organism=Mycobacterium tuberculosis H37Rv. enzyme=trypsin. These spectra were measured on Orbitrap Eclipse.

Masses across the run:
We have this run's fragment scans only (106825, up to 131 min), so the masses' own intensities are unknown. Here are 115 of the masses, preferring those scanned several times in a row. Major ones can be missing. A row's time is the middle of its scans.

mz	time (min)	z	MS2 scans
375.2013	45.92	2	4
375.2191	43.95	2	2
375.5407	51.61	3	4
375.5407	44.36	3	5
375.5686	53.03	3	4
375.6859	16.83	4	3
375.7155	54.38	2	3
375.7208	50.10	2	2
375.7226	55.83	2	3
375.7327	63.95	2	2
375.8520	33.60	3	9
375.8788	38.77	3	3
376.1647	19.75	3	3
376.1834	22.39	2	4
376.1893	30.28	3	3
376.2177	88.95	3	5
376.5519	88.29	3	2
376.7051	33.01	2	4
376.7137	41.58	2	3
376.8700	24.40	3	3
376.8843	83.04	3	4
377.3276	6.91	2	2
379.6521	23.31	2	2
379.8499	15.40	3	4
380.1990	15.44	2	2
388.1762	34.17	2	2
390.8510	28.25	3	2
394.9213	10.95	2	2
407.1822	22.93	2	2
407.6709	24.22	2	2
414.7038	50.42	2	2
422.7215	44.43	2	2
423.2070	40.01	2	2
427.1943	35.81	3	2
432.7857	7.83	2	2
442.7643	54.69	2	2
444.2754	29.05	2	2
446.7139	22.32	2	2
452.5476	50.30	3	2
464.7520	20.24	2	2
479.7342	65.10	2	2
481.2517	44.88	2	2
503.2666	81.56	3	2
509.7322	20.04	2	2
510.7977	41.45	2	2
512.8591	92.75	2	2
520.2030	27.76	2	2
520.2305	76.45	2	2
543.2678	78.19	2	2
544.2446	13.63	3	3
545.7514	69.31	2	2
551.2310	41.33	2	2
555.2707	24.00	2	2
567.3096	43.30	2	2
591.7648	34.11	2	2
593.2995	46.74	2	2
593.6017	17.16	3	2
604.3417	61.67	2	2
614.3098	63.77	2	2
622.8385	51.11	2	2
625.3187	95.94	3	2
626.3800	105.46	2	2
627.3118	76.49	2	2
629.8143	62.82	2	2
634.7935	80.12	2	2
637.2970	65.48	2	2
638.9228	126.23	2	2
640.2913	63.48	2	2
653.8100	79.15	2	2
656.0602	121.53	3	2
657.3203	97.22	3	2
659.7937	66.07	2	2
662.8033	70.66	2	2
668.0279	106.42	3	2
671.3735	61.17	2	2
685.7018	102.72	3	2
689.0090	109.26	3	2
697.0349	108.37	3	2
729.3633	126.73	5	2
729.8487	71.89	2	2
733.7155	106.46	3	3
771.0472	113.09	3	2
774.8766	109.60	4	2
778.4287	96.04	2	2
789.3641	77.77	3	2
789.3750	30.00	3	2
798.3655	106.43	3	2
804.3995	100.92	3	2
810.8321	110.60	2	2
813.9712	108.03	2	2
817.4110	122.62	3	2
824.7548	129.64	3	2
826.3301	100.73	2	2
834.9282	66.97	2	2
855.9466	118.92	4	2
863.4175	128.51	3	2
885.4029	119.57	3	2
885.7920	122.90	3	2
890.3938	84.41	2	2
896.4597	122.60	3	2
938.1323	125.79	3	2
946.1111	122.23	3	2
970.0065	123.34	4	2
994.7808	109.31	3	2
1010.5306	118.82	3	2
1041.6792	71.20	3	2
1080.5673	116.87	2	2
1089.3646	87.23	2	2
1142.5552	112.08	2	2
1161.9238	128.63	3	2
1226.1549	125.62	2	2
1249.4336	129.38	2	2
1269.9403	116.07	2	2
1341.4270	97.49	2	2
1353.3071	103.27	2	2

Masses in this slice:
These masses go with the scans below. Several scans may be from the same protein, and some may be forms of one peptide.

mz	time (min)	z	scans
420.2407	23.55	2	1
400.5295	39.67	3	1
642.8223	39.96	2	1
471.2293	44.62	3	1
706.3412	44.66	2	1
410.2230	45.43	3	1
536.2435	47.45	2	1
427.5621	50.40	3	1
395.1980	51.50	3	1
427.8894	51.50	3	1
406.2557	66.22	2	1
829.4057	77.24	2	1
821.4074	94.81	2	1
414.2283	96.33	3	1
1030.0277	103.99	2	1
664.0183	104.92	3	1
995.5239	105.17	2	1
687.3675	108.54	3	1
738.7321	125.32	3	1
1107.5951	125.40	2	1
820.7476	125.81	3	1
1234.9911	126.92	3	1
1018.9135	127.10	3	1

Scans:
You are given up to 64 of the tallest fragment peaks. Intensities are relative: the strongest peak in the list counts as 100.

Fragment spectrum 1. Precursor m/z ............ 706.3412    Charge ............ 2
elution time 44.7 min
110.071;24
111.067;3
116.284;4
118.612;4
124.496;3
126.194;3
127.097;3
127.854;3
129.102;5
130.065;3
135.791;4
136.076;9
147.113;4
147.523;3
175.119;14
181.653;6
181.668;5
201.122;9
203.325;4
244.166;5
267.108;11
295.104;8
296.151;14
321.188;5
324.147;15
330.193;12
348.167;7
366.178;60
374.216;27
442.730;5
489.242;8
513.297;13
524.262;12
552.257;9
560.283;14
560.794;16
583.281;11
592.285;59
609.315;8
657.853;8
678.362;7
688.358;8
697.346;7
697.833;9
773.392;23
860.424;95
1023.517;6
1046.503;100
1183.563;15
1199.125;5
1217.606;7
ID: VEHWSNVADQAR 0.99
Fragment assignments: {"y9": 1046.503, "y8": 860.424, "b3": 366.178, "y10^2": 592.285, "y3": 374.216, "imm H": 110.071, "y7": 773.392, "int. HW": 324.147, "y10": 1183.563, "y1": 175.119, "int. HW-CO": 296.151, "y5": 560.283, "a4": 524.262, "y10-H2O^2": 583.281, "int. EH": 267.108, "b4": 552.257, "prec-NH3^2": 697.833, "a2": 201.122, "y4": 489.242, "b3-H2O": 348.167}

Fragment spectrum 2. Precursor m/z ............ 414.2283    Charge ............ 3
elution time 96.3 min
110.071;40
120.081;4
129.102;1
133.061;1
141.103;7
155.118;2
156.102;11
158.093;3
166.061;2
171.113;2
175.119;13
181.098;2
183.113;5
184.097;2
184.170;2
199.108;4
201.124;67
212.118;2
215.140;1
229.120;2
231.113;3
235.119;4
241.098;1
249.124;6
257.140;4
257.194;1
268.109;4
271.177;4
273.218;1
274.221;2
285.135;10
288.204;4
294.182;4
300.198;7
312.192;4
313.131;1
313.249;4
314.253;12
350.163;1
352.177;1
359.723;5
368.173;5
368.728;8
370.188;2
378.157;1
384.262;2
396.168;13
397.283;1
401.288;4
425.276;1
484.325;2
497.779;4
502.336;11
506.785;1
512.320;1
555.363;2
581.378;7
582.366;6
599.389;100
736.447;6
ID: DIEFHPTILR 0.99
Fragment assignments: {"y5": 599.389, "a2": 201.124, "imm H": 110.071, "y1": 175.119, "y4": 502.336, "int. FH": 285.135, "y6^2": 368.728, "y5-H2O": 581.378, "y5^2": 300.198, "y5-NH3": 582.366, "y6": 736.447, "y6-H2O^2": 359.723, "int. PTI": 312.192, "int. PTI-H2O": 294.182, "y3": 401.288, "imm F": 120.081, "int. HP": 235.119, "y2": 288.204, "y2-NH3": 271.177, "int. PT": 199.108, "int. FH-CO": 257.140, "y8-H2O^2": 497.779, "y1-NH3": 158.093, "int. PT-H2O": 181.098, "y3-NH3": 384.262, "b2": 229.120, "y4-H2O": 484.325, "int. PT-CO": 171.113, "int. PTIL": 425.276, "int. TI": 215.140, "y8^2": 506.785}

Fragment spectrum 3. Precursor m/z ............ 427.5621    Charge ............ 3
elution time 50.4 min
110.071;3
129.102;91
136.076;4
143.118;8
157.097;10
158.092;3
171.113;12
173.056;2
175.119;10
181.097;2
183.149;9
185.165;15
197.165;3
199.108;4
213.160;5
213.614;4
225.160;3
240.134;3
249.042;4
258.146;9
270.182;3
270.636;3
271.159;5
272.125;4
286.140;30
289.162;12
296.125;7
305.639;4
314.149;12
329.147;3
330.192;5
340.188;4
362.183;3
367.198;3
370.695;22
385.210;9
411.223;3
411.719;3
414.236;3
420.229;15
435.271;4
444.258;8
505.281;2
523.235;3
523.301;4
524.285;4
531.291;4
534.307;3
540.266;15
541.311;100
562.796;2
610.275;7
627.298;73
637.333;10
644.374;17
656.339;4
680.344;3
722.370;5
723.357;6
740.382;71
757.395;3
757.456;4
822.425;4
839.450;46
ID: GVDGIVLSNHGGR 0.99
Fragment assignments: {"a2": 129.102, "y6": 627.298, "y7": 740.382, "y8": 839.450, "int. DGI": 286.140, "y7^2": 370.695, "y5": 540.266, "int. IV-CO": 185.165, "y8^2": 420.229, "y6^2": 314.149, "int. GI": 171.113, "y3": 289.162, "y1": 175.119, "b2": 157.097, "int. VDGI": 385.210, "int. GI-CO": 143.118, "y6-NH3": 610.275, "y7-NH3": 723.357, "int. IV": 213.160, "y7-H2O": 722.370, "y8-NH3": 822.425, "y4^2": 213.614, "y6-NH3^2": 305.639, "b3": 272.125, "y8-NH3^2": 411.719, "int. GIV": 270.182, "y5^2": 270.636, "imm H": 110.071, "y1-NH3": 158.092, "int. VLSN": 414.236, "b4": 329.147, "y7-NH3^2": 362.183, "y5-NH3": 523.235, "y8-H2O^2": 411.223, "y11^2": 562.796, "y10^2": 505.281, "int. DG": 173.056}

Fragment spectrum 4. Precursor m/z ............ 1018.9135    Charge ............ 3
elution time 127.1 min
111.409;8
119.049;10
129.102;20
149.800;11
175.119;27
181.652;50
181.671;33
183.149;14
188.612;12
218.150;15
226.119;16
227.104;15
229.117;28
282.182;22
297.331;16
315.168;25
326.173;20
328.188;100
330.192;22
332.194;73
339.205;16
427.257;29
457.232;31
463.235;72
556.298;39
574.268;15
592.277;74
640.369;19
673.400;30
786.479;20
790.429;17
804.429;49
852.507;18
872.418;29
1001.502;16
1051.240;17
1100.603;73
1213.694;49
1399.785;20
ID: GLGVDVVLVEPQPAPLASVLGEQIGQLVTR 0.90
Fragment assignments: {"y10": 1100.603, "y11": 1213.694, "y6": 673.400, "int. DVVL": 427.257, "y1": 175.119, "int. APL": 282.182, "y7": 786.479, "int. VEP": 326.173, "y13": 1399.785, "b7": 640.369, "b9": 852.507}

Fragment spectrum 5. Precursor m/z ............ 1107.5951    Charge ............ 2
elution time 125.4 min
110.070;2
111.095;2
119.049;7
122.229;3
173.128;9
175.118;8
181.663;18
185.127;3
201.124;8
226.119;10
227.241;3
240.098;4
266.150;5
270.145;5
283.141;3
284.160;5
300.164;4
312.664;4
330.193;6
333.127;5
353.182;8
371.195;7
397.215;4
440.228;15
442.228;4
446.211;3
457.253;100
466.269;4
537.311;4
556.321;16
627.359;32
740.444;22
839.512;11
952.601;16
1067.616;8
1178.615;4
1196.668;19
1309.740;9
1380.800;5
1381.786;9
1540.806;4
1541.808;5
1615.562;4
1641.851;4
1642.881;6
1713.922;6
ID: SLSTLATC(cam)AIEDLVIAVPQGR 0.99
Fragment assignments: {"y4": 457.253, "y6": 627.359, "y7": 740.444, "y11": 1196.668, "y5": 556.321, "y9": 952.601, "y4-NH3": 440.228, "y8": 839.512, "int. PQ": 226.119, "a2": 173.128, "y12": 1309.740, "y10": 1067.616, "y1": 175.118, "b2": 201.124, "b4-H2O": 371.195, "y14 13C": 1541.808, "y13": 1380.800, "b3-H2O": 270.145, "y15": 1641.851, "y14": 1540.806, "int. LATC(cam)": 446.211, "int. LA": 185.127, "int. PQG": 283.141}

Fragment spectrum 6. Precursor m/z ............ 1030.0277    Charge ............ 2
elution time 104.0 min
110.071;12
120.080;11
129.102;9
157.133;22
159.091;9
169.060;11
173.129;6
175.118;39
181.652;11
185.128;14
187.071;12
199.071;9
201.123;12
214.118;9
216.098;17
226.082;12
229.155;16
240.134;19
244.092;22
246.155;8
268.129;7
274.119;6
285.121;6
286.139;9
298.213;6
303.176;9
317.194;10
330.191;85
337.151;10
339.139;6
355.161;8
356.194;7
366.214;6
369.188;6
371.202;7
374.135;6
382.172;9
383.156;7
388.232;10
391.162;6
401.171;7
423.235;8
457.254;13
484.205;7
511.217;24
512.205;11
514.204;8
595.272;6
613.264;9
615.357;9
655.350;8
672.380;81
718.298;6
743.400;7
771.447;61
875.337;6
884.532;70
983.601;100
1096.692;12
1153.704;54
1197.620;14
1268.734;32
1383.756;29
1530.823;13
ID: EGVNEFDDGIVIVGGGLAAAR 0.99
Fragment assignments: {"y11": 983.601, "y8": 672.380, "y10": 884.532, "y9": 771.447, "y13": 1153.704, "y1": 175.118, "y14": 1268.734, "y15": 1383.756, "b5-H2O": 511.217, "int. NE": 244.092, "int. LA-CO": 157.133, "int. NE-CO": 216.098, "int. LA": 185.128, "y16": 1530.823, "int. NE-H2O": 226.082, "y12": 1096.692, "b2": 187.071, "b5-NH3": 512.205, "imm F": 120.080, "b2-H2O": 169.060, "y4": 388.232, "y3": 317.194, "b4-H2O": 382.172, "y7": 615.357, "b3": 286.139, "int. VN": 214.118, "y8-NH3": 655.350, "y2": 246.155, "y4-NH3": 371.202, "b4-NH3": 383.156, "b3-H2O": 268.129, "int. NEF": 391.162}

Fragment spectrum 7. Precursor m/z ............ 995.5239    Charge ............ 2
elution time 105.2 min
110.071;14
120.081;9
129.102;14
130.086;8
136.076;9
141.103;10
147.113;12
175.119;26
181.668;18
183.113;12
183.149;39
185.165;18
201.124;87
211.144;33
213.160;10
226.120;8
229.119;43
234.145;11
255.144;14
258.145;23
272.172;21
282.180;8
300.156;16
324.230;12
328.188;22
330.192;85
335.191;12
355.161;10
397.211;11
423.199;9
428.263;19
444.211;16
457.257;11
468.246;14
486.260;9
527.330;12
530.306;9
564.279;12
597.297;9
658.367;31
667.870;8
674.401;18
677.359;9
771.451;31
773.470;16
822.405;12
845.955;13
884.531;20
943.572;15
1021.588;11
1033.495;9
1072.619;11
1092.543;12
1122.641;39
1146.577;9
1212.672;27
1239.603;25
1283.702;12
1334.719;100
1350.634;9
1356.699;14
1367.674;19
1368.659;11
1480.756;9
ID: DLAPLLQFNRPQFDTSK 0.99
Fragment assignments: {"a2": 201.124, "b2": 229.119, "y10": 1239.603, "y11": 1367.674, "b3": 300.156, "y1-H2O": 129.102, "y14^2": 845.955, "y3": 335.191, "y1": 147.113, "y9": 1092.543, "int. PLL": 324.230, "y7": 822.405, "b4": 397.211, "y2": 234.145, "y5": 597.297, "y12": 1480.756, "imm F": 120.081, "y11-NH3": 1350.634, "int. LAP": 282.180, "y1-NH3": 130.086}

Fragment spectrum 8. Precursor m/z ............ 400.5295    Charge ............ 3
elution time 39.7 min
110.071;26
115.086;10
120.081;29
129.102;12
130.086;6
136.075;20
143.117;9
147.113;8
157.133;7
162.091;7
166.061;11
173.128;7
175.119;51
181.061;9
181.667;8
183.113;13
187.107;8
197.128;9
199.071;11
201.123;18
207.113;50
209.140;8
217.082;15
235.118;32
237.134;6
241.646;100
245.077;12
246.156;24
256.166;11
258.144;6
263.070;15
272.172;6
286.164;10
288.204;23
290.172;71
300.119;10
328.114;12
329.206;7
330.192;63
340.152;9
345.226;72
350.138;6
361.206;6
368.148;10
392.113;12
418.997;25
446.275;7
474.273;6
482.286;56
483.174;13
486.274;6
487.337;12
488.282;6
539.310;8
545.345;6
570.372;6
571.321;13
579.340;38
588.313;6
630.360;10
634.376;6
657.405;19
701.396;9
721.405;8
ID: SFDESM(ox)ALRK 0.90
Fragment assignments: {"a2": 207.113, "imm F": 120.081, "y6-CH4SO": 657.405, "y1-H2O": 129.102, "y4": 487.337, "y1": 147.113, "y6": 721.405, "y6-CH4SO^2": 329.206, "y5-CH4SO": 570.372, "y6^2": 361.206, "y5": 634.376, "y1-NH3": 130.086, "b3": 350.138}

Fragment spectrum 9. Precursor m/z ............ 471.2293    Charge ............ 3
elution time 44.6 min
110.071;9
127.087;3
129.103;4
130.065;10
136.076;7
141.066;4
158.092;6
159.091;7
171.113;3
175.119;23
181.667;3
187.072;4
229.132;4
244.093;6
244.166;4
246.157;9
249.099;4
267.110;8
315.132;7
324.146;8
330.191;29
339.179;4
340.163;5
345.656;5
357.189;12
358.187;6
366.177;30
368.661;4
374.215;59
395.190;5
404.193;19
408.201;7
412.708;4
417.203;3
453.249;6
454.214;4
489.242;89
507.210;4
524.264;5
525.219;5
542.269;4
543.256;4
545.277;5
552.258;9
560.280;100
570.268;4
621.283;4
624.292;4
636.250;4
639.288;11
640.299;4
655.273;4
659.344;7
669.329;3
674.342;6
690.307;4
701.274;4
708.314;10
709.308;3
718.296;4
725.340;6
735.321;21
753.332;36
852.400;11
Same neutral mass as scan 1, at another charge and at about the same time. Recurring here: that scan's b3, b4, y1, y3, y4 and y5.
ID: VEHWSNVADQAR 0.99
Fragment assignments: {"y5": 560.280, "y4": 489.242, "y3": 374.215, "b6": 753.332, "b3": 366.177, "y1": 175.119, "b6-H2O": 735.321, "y3-NH3": 357.189, "b5": 639.288, "b7": 852.400, "b4": 552.258, "y2": 246.157, "imm H": 110.071, "int. HW": 324.146, "int. EH": 267.110, "y6": 659.344, "int. ADQ": 315.132, "imm W": 159.091, "y1-NH3": 158.092, "a6": 725.340, "int. DQ": 244.093, "int. HWSN": 525.219, "y10^3": 395.190, "a4": 524.264, "b5-H2O": 621.283, "b6-NH3^2": 368.661, "int. EH-H2O": 249.099, "y2-NH3": 229.132, "y5-NH3": 543.256, "int. AD": 187.072, "y5-H2O": 542.269, "int. VA": 171.113}

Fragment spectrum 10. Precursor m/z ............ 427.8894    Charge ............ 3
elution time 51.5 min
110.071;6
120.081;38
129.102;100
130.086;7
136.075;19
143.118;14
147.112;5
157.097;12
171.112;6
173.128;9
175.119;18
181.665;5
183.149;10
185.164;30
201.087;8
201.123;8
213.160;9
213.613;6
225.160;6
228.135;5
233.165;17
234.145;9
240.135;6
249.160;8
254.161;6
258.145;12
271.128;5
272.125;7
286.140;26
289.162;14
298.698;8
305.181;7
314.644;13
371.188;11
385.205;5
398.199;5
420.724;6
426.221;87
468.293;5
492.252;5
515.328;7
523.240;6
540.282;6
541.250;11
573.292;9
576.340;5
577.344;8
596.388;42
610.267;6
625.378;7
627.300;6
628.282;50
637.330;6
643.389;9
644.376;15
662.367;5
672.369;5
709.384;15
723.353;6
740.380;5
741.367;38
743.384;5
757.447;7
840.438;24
Relative to scan 3, this peptide measures about 0.98 Da heavier. Recurring here: scan 3's b2, b3, y1, y3 and y4^2. Moved by the same mass, divided by the ion's charge: scan 3's y5 to 541.250, y5^2 to 271.128, y6 to 628.282, y6^2 to 314.644, y7 to 741.367.
ID: GVDGIVLSN(deam)HGGR 0.99
Fragment assignments: {"a2": 129.102, "y4": 426.221, "y6": 628.282, "y7": 741.367, "int. IV-CO": 185.164, "int. DGI": 286.140, "y8": 840.438, "y1": 175.119, "int. GI-CO": 143.118, "y3": 289.162, "y6^2": 314.644, "b2": 157.097, "y5": 541.250, "y7^2": 371.188, "int. LS-CO": 173.128, "int. IV": 213.160, "int. LS": 201.123, "b3": 272.125, "int. GI": 171.112, "y6-H2O": 610.267, "y7-H2O": 723.353, "y8^2": 420.724, "y4^2": 213.613, "imm H": 110.071, "y5^2": 271.128}

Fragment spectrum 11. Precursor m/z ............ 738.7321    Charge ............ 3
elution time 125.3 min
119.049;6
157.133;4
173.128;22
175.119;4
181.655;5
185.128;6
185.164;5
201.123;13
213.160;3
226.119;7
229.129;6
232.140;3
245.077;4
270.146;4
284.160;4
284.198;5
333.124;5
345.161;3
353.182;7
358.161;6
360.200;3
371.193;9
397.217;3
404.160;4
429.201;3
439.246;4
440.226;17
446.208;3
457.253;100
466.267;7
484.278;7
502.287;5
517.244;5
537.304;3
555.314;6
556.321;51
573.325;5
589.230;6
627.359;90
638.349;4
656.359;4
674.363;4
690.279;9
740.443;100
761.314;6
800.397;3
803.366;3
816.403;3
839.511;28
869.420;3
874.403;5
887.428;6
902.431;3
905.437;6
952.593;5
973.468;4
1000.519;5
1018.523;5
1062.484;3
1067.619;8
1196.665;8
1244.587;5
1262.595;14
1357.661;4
Same neutral mass as scan 5, at another charge and at about the same time. The peaks in common include that scan's y4, y5, y6, y7, y8, y9, y10 and y11.
ID: SLSTLATC(cam)AIEDLVIAVPQGR 0.99
Fragment assignments: {"y7": 740.443, "y4": 457.253, "y6": 627.359, "y5": 556.321, "y8": 839.511, "a2": 173.128, "y4-NH3": 440.226, "b12": 1262.595, "b2": 201.123, "b4-H2O": 371.193, "y10": 1067.619, "y11": 1196.665, "b5-H2O": 484.278, "int. PQ": 226.119, "int. LA": 185.128, "b9-H2O": 887.428, "int. IED": 358.161, "b9": 905.437, "y4^2": 229.129, "b6-H2O": 555.314, "b6": 573.325, "b12-H2O": 1244.587, "int. LV-CO": 185.164, "b10-H2O": 1000.519, "y9": 952.593, "int. ATC(cam)": 333.124, "b5": 502.287, "int. VIA": 284.198, "b10": 1018.523, "y1": 175.119, "b7-H2O": 656.359, "int. LA-CO": 157.133, "b3-H2O": 270.146, "int. ED": 245.077, "b13-H2O": 1357.661, "int. ATC(cam)A": 404.160, "int. LV": 213.160, "int. LATC(cam)": 446.208, "y2": 232.140, "int. AIED": 429.201, "y3": 360.200, "int. C(cam)AI": 345.161}

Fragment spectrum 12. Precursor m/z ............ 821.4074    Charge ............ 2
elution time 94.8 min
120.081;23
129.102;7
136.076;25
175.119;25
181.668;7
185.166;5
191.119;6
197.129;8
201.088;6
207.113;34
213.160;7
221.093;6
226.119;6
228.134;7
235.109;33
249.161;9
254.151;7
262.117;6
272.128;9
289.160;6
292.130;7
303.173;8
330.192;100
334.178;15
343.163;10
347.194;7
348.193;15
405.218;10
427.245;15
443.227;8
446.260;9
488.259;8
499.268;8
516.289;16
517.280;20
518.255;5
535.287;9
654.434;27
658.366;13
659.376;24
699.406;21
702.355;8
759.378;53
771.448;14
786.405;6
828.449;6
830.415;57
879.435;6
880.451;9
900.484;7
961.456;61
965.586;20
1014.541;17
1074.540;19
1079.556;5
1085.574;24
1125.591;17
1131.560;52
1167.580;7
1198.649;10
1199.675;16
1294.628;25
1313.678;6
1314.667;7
ID: AYLYGLMAGGEAGVNR 0.99
Fragment assignments: {"y10": 961.456, "y9": 830.415, "y8": 759.378, "y12": 1131.560, "a2": 207.113, "b2": 235.109, "y1": 175.119, "y13": 1294.628, "imm Y": 136.076, "y11": 1074.540, "y5": 516.289, "b3": 348.193, "int. LYG": 334.178, "y4-H2O": 427.245, "y5-NH3": 499.268, "y7": 702.355, "int. AGV": 228.134, "y2": 289.160, "int. EA": 201.088, "int. YG": 221.093}

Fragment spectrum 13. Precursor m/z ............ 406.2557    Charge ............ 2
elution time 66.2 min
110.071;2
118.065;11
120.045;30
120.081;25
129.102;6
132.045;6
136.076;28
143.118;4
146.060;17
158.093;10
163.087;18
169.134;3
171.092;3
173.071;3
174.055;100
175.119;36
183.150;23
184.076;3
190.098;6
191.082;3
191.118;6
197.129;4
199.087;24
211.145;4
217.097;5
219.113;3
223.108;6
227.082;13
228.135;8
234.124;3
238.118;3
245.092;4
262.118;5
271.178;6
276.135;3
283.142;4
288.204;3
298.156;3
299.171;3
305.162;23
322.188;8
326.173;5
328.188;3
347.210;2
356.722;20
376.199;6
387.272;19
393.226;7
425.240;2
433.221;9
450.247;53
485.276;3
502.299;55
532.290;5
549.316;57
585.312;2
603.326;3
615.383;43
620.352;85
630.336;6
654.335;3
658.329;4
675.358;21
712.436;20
ID: VPIDVLR 0.99
Fragment assignments: {"y4": 502.299, "y5": 615.383, "y1": 175.119, "y6^2": 356.722, "y6": 712.436, "y3": 387.272, "y1-NH3": 158.093, "y2-NH3": 271.178, "int. PID": 326.173, "b2": 197.129, "y2": 288.204, "a2": 169.134, "int. IDV": 328.188, "y4-NH3": 485.276, "b4": 425.240}

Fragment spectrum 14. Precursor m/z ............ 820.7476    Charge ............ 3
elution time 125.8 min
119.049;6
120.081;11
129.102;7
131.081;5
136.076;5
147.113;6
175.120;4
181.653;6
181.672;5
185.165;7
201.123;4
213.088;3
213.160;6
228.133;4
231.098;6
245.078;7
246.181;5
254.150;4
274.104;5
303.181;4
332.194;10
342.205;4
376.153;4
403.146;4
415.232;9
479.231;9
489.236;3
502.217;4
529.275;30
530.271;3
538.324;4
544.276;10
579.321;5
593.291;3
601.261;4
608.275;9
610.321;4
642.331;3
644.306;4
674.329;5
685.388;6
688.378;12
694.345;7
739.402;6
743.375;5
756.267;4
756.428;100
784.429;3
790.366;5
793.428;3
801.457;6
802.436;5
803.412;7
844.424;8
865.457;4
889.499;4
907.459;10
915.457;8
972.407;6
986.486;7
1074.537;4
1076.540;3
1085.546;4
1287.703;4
ID: TEAPDYLPVVLEFAATVDPEAGR 0.99
Fragment assignments: {"y5": 529.275, "imm F": 120.081, "y9": 915.457, "y8": 844.424, "b9": 986.486, "b2": 231.098, "b7": 790.366, "y7": 743.375, "imm Y": 136.076, "int. PDY": 376.153, "int. VLE": 342.205, "int. PVVLE": 538.324, "b10": 1085.546, "y6": 644.306, "y3": 303.181, "y1": 175.120, "int. PDYL": 489.236, "b2-H2O": 213.088}

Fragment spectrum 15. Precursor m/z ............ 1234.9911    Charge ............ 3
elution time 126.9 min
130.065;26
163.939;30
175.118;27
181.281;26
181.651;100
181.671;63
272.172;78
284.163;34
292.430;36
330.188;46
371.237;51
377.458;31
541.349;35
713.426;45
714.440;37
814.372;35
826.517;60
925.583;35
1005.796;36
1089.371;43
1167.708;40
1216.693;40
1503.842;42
ID: LGSAAVSLDTGEQTVTLADGTVLGYDELVIATGLVPR isolated at M+1 0.60
Fragment assignments: {"y2": 272.172, "y8": 826.517, "y3": 371.237, "y7": 713.426, "y11": 1167.708, "y5": 541.349, "y9": 925.583, "y1": 175.118}

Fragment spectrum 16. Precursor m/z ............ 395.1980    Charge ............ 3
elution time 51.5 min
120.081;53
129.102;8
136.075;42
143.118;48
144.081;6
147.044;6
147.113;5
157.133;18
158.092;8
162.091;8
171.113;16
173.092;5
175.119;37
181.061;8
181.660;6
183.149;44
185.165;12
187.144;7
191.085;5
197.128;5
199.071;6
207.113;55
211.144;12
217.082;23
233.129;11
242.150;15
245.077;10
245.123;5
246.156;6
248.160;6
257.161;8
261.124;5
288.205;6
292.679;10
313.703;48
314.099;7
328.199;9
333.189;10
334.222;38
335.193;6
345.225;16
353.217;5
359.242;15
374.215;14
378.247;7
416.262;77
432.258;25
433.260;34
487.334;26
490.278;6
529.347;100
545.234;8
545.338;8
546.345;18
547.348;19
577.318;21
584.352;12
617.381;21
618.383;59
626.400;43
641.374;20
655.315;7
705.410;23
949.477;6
Relative to scan 8, the neutral mass is about 15.99 Da lighter. Shared peaks include that scan's y1 and y4. Moved by the same mass: scan 8's y5 to 618.383, y6 to 705.410.
ID: SFDESMALRK 0.95
Fragment assignments: {"y5": 618.383, "a2": 207.113, "imm F": 120.081, "y4": 487.334, "y6": 705.410, "y1-H2O": 129.102, "y8": 949.477, "y1": 147.113}
Likely co-fragmented peptide: YPLAAVR, charge 2, m/z 395.24; its peaks: y1 175.119, b2 261.124, y3 345.225, y4 416.262, y5 529.347, y6 626.400

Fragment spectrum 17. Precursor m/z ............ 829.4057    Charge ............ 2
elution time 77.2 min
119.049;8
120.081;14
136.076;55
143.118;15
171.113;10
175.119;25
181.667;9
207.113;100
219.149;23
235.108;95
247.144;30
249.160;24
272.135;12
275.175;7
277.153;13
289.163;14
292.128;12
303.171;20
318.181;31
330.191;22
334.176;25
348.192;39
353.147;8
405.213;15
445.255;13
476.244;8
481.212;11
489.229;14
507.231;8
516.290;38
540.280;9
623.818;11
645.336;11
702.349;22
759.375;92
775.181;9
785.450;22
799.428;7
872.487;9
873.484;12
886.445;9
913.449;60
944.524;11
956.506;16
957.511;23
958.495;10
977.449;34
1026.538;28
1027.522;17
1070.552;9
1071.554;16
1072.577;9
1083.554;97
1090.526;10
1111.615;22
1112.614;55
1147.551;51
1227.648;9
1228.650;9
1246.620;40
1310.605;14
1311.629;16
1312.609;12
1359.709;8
Compared with scan 12, this peptide measures about 16.00 Da heavier. The peaks in common include scan 12's b2, b3, y1, y2, y5, y7 and y8. Moved by the same mass: that scan's y10 to 977.449, y11 to 1090.526, y12 to 1147.551, y13 to 1310.605.
ID: AYLYGLM(ox)AGGEAGVNR 0.99
Fragment assignments: {"a2": 207.113, "y12-CH4SO": 1083.554, "b2": 235.108, "y8": 759.375, "y10-CH4SO": 913.449, "imm Y": 136.076, "y12": 1147.551, "y13-CH4SO": 1246.620, "b3": 348.192, "y5": 516.290, "y10": 977.449, "y11-CH4SO": 1026.538, "y1": 175.119, "int. LYG": 334.176, "int. YL-CO": 249.160, "y7": 702.349, "int. GL-CO": 143.118, "y2": 289.163, "y10^2": 489.229, "y13": 1310.605, "int. YL": 277.153, "y4": 445.255, "y2-NH3": 272.135, "y6": 645.336, "int. YGLM(ox)": 481.212, "int. GL": 171.113, "y11": 1090.526, "y14-CH4SO": 1359.709}
Likely co-fragmented peptide: FVAVEPAASPVLSGGQK, charge 2, m/z 828.95; its peaks: b2 247.144, b3 318.181, y5 476.244, y8 785.450, y9 872.487, y12 1111.615

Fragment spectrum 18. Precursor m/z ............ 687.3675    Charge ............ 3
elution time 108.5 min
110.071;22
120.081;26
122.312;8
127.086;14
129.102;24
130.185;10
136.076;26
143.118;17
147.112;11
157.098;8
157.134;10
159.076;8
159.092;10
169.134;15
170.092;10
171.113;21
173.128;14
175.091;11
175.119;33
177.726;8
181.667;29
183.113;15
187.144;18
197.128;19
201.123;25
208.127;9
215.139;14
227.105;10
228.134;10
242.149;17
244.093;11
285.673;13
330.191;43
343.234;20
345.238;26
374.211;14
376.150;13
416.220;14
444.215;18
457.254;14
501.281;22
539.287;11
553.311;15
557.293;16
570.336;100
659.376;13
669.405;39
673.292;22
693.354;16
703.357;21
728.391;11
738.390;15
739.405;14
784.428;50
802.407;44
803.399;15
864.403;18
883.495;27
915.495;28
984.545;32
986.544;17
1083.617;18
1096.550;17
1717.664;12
ID: VAAAGFDTMLVTVDVPVAGAR 0.99
Fragment assignments: {"y6": 570.336, "y8": 784.428, "y7": 669.405, "y1": 175.119, "y10": 984.545, "y9": 883.495, "imm F": 120.081, "b2": 171.113, "b9": 864.403, "y11": 1083.617, "a2": 143.118, "b3": 242.149, "y6-NH3": 553.311, "y4": 374.211, "y6^2": 285.673, "int. VAG": 228.134}

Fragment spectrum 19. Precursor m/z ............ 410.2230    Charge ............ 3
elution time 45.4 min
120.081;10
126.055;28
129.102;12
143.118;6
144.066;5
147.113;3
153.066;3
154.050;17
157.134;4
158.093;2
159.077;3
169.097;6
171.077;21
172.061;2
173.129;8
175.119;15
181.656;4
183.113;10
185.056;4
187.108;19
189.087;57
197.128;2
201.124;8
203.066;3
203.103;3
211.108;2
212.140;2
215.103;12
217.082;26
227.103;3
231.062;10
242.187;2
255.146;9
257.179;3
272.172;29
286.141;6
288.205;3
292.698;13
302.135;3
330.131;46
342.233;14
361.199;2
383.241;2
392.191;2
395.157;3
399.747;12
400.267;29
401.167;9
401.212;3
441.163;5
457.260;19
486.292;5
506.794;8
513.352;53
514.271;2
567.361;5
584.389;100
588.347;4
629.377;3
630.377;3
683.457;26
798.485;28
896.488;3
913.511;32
ID: SEVDDVALKPR 0.99
Fragment assignments: {"y5": 584.389, "a2": 189.087, "y4": 513.352, "int. VDD": 330.131, "y8": 913.511, "y2": 272.172, "y3": 400.267, "y7": 798.485, "b2": 217.082, "y6": 683.457, "y8^2": 457.260, "int. VD-CO": 187.108, "y1": 175.119, "y6^2": 342.233, "y5^2": 292.698, "int. VD": 215.103, "y7^2": 399.747, "int. DD": 231.062, "int. DDVA": 401.167, "y2-NH3": 255.146, "y9^2": 506.794, "int. DVA": 286.141, "y5-NH3": 567.361, "y8-NH3": 896.488, "int. DD-CO": 203.066, "y4^2": 257.179, "y3-NH3": 383.241, "int. LK": 242.187, "y1-NH3": 158.093}

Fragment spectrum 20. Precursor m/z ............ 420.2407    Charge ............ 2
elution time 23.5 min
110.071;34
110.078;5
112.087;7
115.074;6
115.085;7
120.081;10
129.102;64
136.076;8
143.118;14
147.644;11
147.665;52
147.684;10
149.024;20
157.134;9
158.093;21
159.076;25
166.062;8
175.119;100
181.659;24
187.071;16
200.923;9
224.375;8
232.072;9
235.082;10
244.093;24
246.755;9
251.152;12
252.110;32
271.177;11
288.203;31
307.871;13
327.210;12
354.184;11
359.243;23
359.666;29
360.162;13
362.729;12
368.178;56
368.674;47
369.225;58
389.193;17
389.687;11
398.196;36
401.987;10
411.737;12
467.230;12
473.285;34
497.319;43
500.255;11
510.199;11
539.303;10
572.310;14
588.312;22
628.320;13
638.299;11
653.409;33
ID: DAGVKPPR 0.99
Fragment assignments: {"y1": 175.119, "y3": 369.225, "y4": 497.319, "y6": 653.409, "a2": 159.076, "b3": 244.093, "y1-NH3": 158.093, "b2": 187.071, "y6^2": 327.210, "y7^2": 362.729, "imm R-NH3": 112.087}

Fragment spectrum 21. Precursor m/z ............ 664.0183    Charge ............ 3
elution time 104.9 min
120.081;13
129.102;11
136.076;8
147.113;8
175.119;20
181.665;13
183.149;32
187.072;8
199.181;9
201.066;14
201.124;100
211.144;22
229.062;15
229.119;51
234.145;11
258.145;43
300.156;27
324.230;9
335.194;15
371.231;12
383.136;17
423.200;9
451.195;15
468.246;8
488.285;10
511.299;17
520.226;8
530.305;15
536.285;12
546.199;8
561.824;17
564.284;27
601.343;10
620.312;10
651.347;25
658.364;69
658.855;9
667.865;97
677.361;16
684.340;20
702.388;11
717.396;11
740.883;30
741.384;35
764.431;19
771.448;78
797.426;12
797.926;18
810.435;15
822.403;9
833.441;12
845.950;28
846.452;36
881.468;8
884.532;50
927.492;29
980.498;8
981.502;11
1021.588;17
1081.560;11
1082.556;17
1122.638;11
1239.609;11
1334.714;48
Same neutral mass as scan 7, in a different charge state and at about the same time. Shared peaks include that scan's b2, b3, y1, y2, y3, y7, y10 and y14^2.
ID: DLAPLLQFNRPQFDTSK 0.99
Fragment assignments: {"a2": 201.124, "b2": 229.119, "y14^2 13C": 846.452, "y12^2 13C": 741.384, "y12^2": 740.883, "y14^2": 845.950, "b3": 300.156, "y11^2": 684.340, "y13^2 13C": 797.926, "y3": 335.194, "imm F": 120.081, "y13^2": 797.426, "y10": 1239.609, "y2": 234.145, "y1-H2O": 129.102, "y10^2": 620.312, "y7": 822.403, "int. PLL": 324.230, "y15^2": 881.468, "y1": 147.113}
Likely co-fragmented peptide: SGLLDAVPDTHLLGAGAINR, charge 3, m/z 664.03; its peaks: y1 175.119, b3 258.145, b4 371.231, y5 530.305, y6 601.343, y7 658.364, y8 771.448, y9 884.532, y10 1021.588, y11 1122.638, y13 1334.714

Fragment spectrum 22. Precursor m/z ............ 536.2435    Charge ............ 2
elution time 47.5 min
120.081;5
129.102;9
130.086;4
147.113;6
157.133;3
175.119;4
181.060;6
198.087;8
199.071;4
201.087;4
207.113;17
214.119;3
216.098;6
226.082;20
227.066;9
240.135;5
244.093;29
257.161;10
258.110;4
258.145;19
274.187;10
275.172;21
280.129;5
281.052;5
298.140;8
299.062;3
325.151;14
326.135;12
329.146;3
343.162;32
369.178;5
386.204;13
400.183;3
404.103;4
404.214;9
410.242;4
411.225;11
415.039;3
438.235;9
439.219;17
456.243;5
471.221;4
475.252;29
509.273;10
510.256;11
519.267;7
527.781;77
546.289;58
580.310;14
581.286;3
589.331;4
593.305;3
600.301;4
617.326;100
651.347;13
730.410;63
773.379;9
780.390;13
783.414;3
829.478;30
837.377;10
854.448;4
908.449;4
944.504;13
ID: SFDESM(ox)ALR 0.90
Fragment assignments: {"a2": 207.113, "y7": 837.377, "y7-CH4SO": 773.379, "imm F": 120.081, "y1": 175.119, "y5": 593.305}
Likely co-fragmented peptide: QDVLAAAEQK, charge 2, m/z 536.79; its peaks: y1 147.113, b2 244.093, y2 275.172, b3 343.162, y3 404.214, b4 456.243, y4 475.252, y5 546.289, y6 617.326, y7 730.410, y8 829.478, y9 944.504

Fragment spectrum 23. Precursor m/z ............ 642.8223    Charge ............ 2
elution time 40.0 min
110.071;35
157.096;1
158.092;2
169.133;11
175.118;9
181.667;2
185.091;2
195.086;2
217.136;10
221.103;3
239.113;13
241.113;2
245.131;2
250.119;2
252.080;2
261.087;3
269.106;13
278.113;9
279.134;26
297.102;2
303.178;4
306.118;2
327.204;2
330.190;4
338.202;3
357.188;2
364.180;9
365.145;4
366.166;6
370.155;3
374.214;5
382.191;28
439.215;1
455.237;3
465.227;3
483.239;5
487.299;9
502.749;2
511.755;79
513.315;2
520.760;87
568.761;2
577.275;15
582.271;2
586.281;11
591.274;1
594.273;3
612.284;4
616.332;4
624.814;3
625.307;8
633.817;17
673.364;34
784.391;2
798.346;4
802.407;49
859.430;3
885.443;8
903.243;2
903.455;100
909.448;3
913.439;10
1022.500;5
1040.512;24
ID: LMHTEGEIAGAR 0.99
Fragment assignments: {"y9": 903.455, "y10^2": 520.760, "y10-H2O^2": 511.755, "y8": 802.407, "imm H": 110.071, "y7": 673.364, "b3": 382.191, "y10": 1040.512, "prec-H2O^2": 633.817, "y11-H2O^2": 577.275, "int. MH": 269.106, "int. HT": 239.113, "y11^2": 586.281, "a2": 217.136, "y5": 487.299, "b3-H2O": 364.180, "y1": 175.118, "y9-H2O": 885.443, "y4": 374.214, "b4": 483.239, "y10-H2O": 1022.500, "y3": 303.178, "b5": 612.284, "b7": 798.346, "b5-H2O": 594.273, "int. HT-H2O": 221.103, "b4-H2O": 465.227, "int. MHT": 370.155, "y4-NH3": 357.188, "int. MH-CO": 241.113, "y8-H2O": 784.391, "b2": 245.131, "y1-NH3": 158.092}

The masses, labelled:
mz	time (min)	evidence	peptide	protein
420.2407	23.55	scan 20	DAGVKPPR	narJ
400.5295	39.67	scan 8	SFDESM(ox)ALRK	Ferredoxin reductase (P95034)
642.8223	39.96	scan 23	LMHTEGEIAGAR	lldD
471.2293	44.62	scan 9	VEHWSNVADQAR	Ferredoxin reductase (P95034)
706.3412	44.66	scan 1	VEHWSNVADQAR	Ferredoxin reductase (P95034)
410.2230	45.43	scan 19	SEVDDVALKPR	Ferredoxin reductase (P95034)
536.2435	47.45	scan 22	SFDESM(ox)ALR	Ferredoxin reductase (P95034)
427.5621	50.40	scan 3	GVDGIVLSNHGGR	lldD
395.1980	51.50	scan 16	SFDESMALRK	Ferredoxin reductase (P95034)
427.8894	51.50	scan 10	GVDGIVLSN(deam)HGGR	lldD
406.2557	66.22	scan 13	VPIDVLR	narJ
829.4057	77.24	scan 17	AYLYGLM(ox)AGGEAGVNR	lldD
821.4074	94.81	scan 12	AYLYGLMAGGEAGVNR	lldD
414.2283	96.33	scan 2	DIEFHPTILR	lldD
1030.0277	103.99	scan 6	EGVNEFDDGIVIVGGGLAAAR	Ferredoxin reductase (P95034)
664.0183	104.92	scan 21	DLAPLLQFNRPQFDTSK	lldD
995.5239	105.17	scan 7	DLAPLLQFNRPQFDTSK	lldD
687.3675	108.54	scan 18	VAAAGFDTMLVTVDVPVAGAR	lldD
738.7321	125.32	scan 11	SLSTLATC(cam)AIEDLVIAVPQGR	lldD
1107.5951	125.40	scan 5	SLSTLATC(cam)AIEDLVIAVPQGR	lldD
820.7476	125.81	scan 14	TEAPDYLPVVLEFAATVDPEAGR	narJ
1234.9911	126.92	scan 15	LGSAAVSLDTGEQTVTLADGTVLGYDELVIATGLVPR isolated at M+1 (uncertain)	Ferredoxin reductase (P95034), if the peptide is right
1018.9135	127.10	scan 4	GLGVDVVLVEPQPAPLASVLGEQIGQLVTR	Ferredoxin reductase (P95034)

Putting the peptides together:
- Scans 1, 4, 6, 8, 9, 16, 19 and 22: 6 peptides of Ferredoxin reductase (Rv0688, P95034). These scans cover residues 9-29, 66-76, 140-149, 175-204 and 300-311 of its 406 residues. Scan 15 may belong here too.
- Scans 2, 3, 5, 7, 10, 11, 12, 17, 18, 21 and 23: 7 peptides of Putative L-lactate dehydrogenase (lldD, P9WND5). These scans cover residues 12-28, 75-84, 114-125, 135-155, 176-196, 292-304 and 357-372 of its 414 residues.
- Scans 13, 14 and 20: 3 peptides of Probable respiratory nitrate reductase (Delta chain) NarJ (narJ, O06561). These scans cover residues 95-125 and 133-139 of its 201 residues.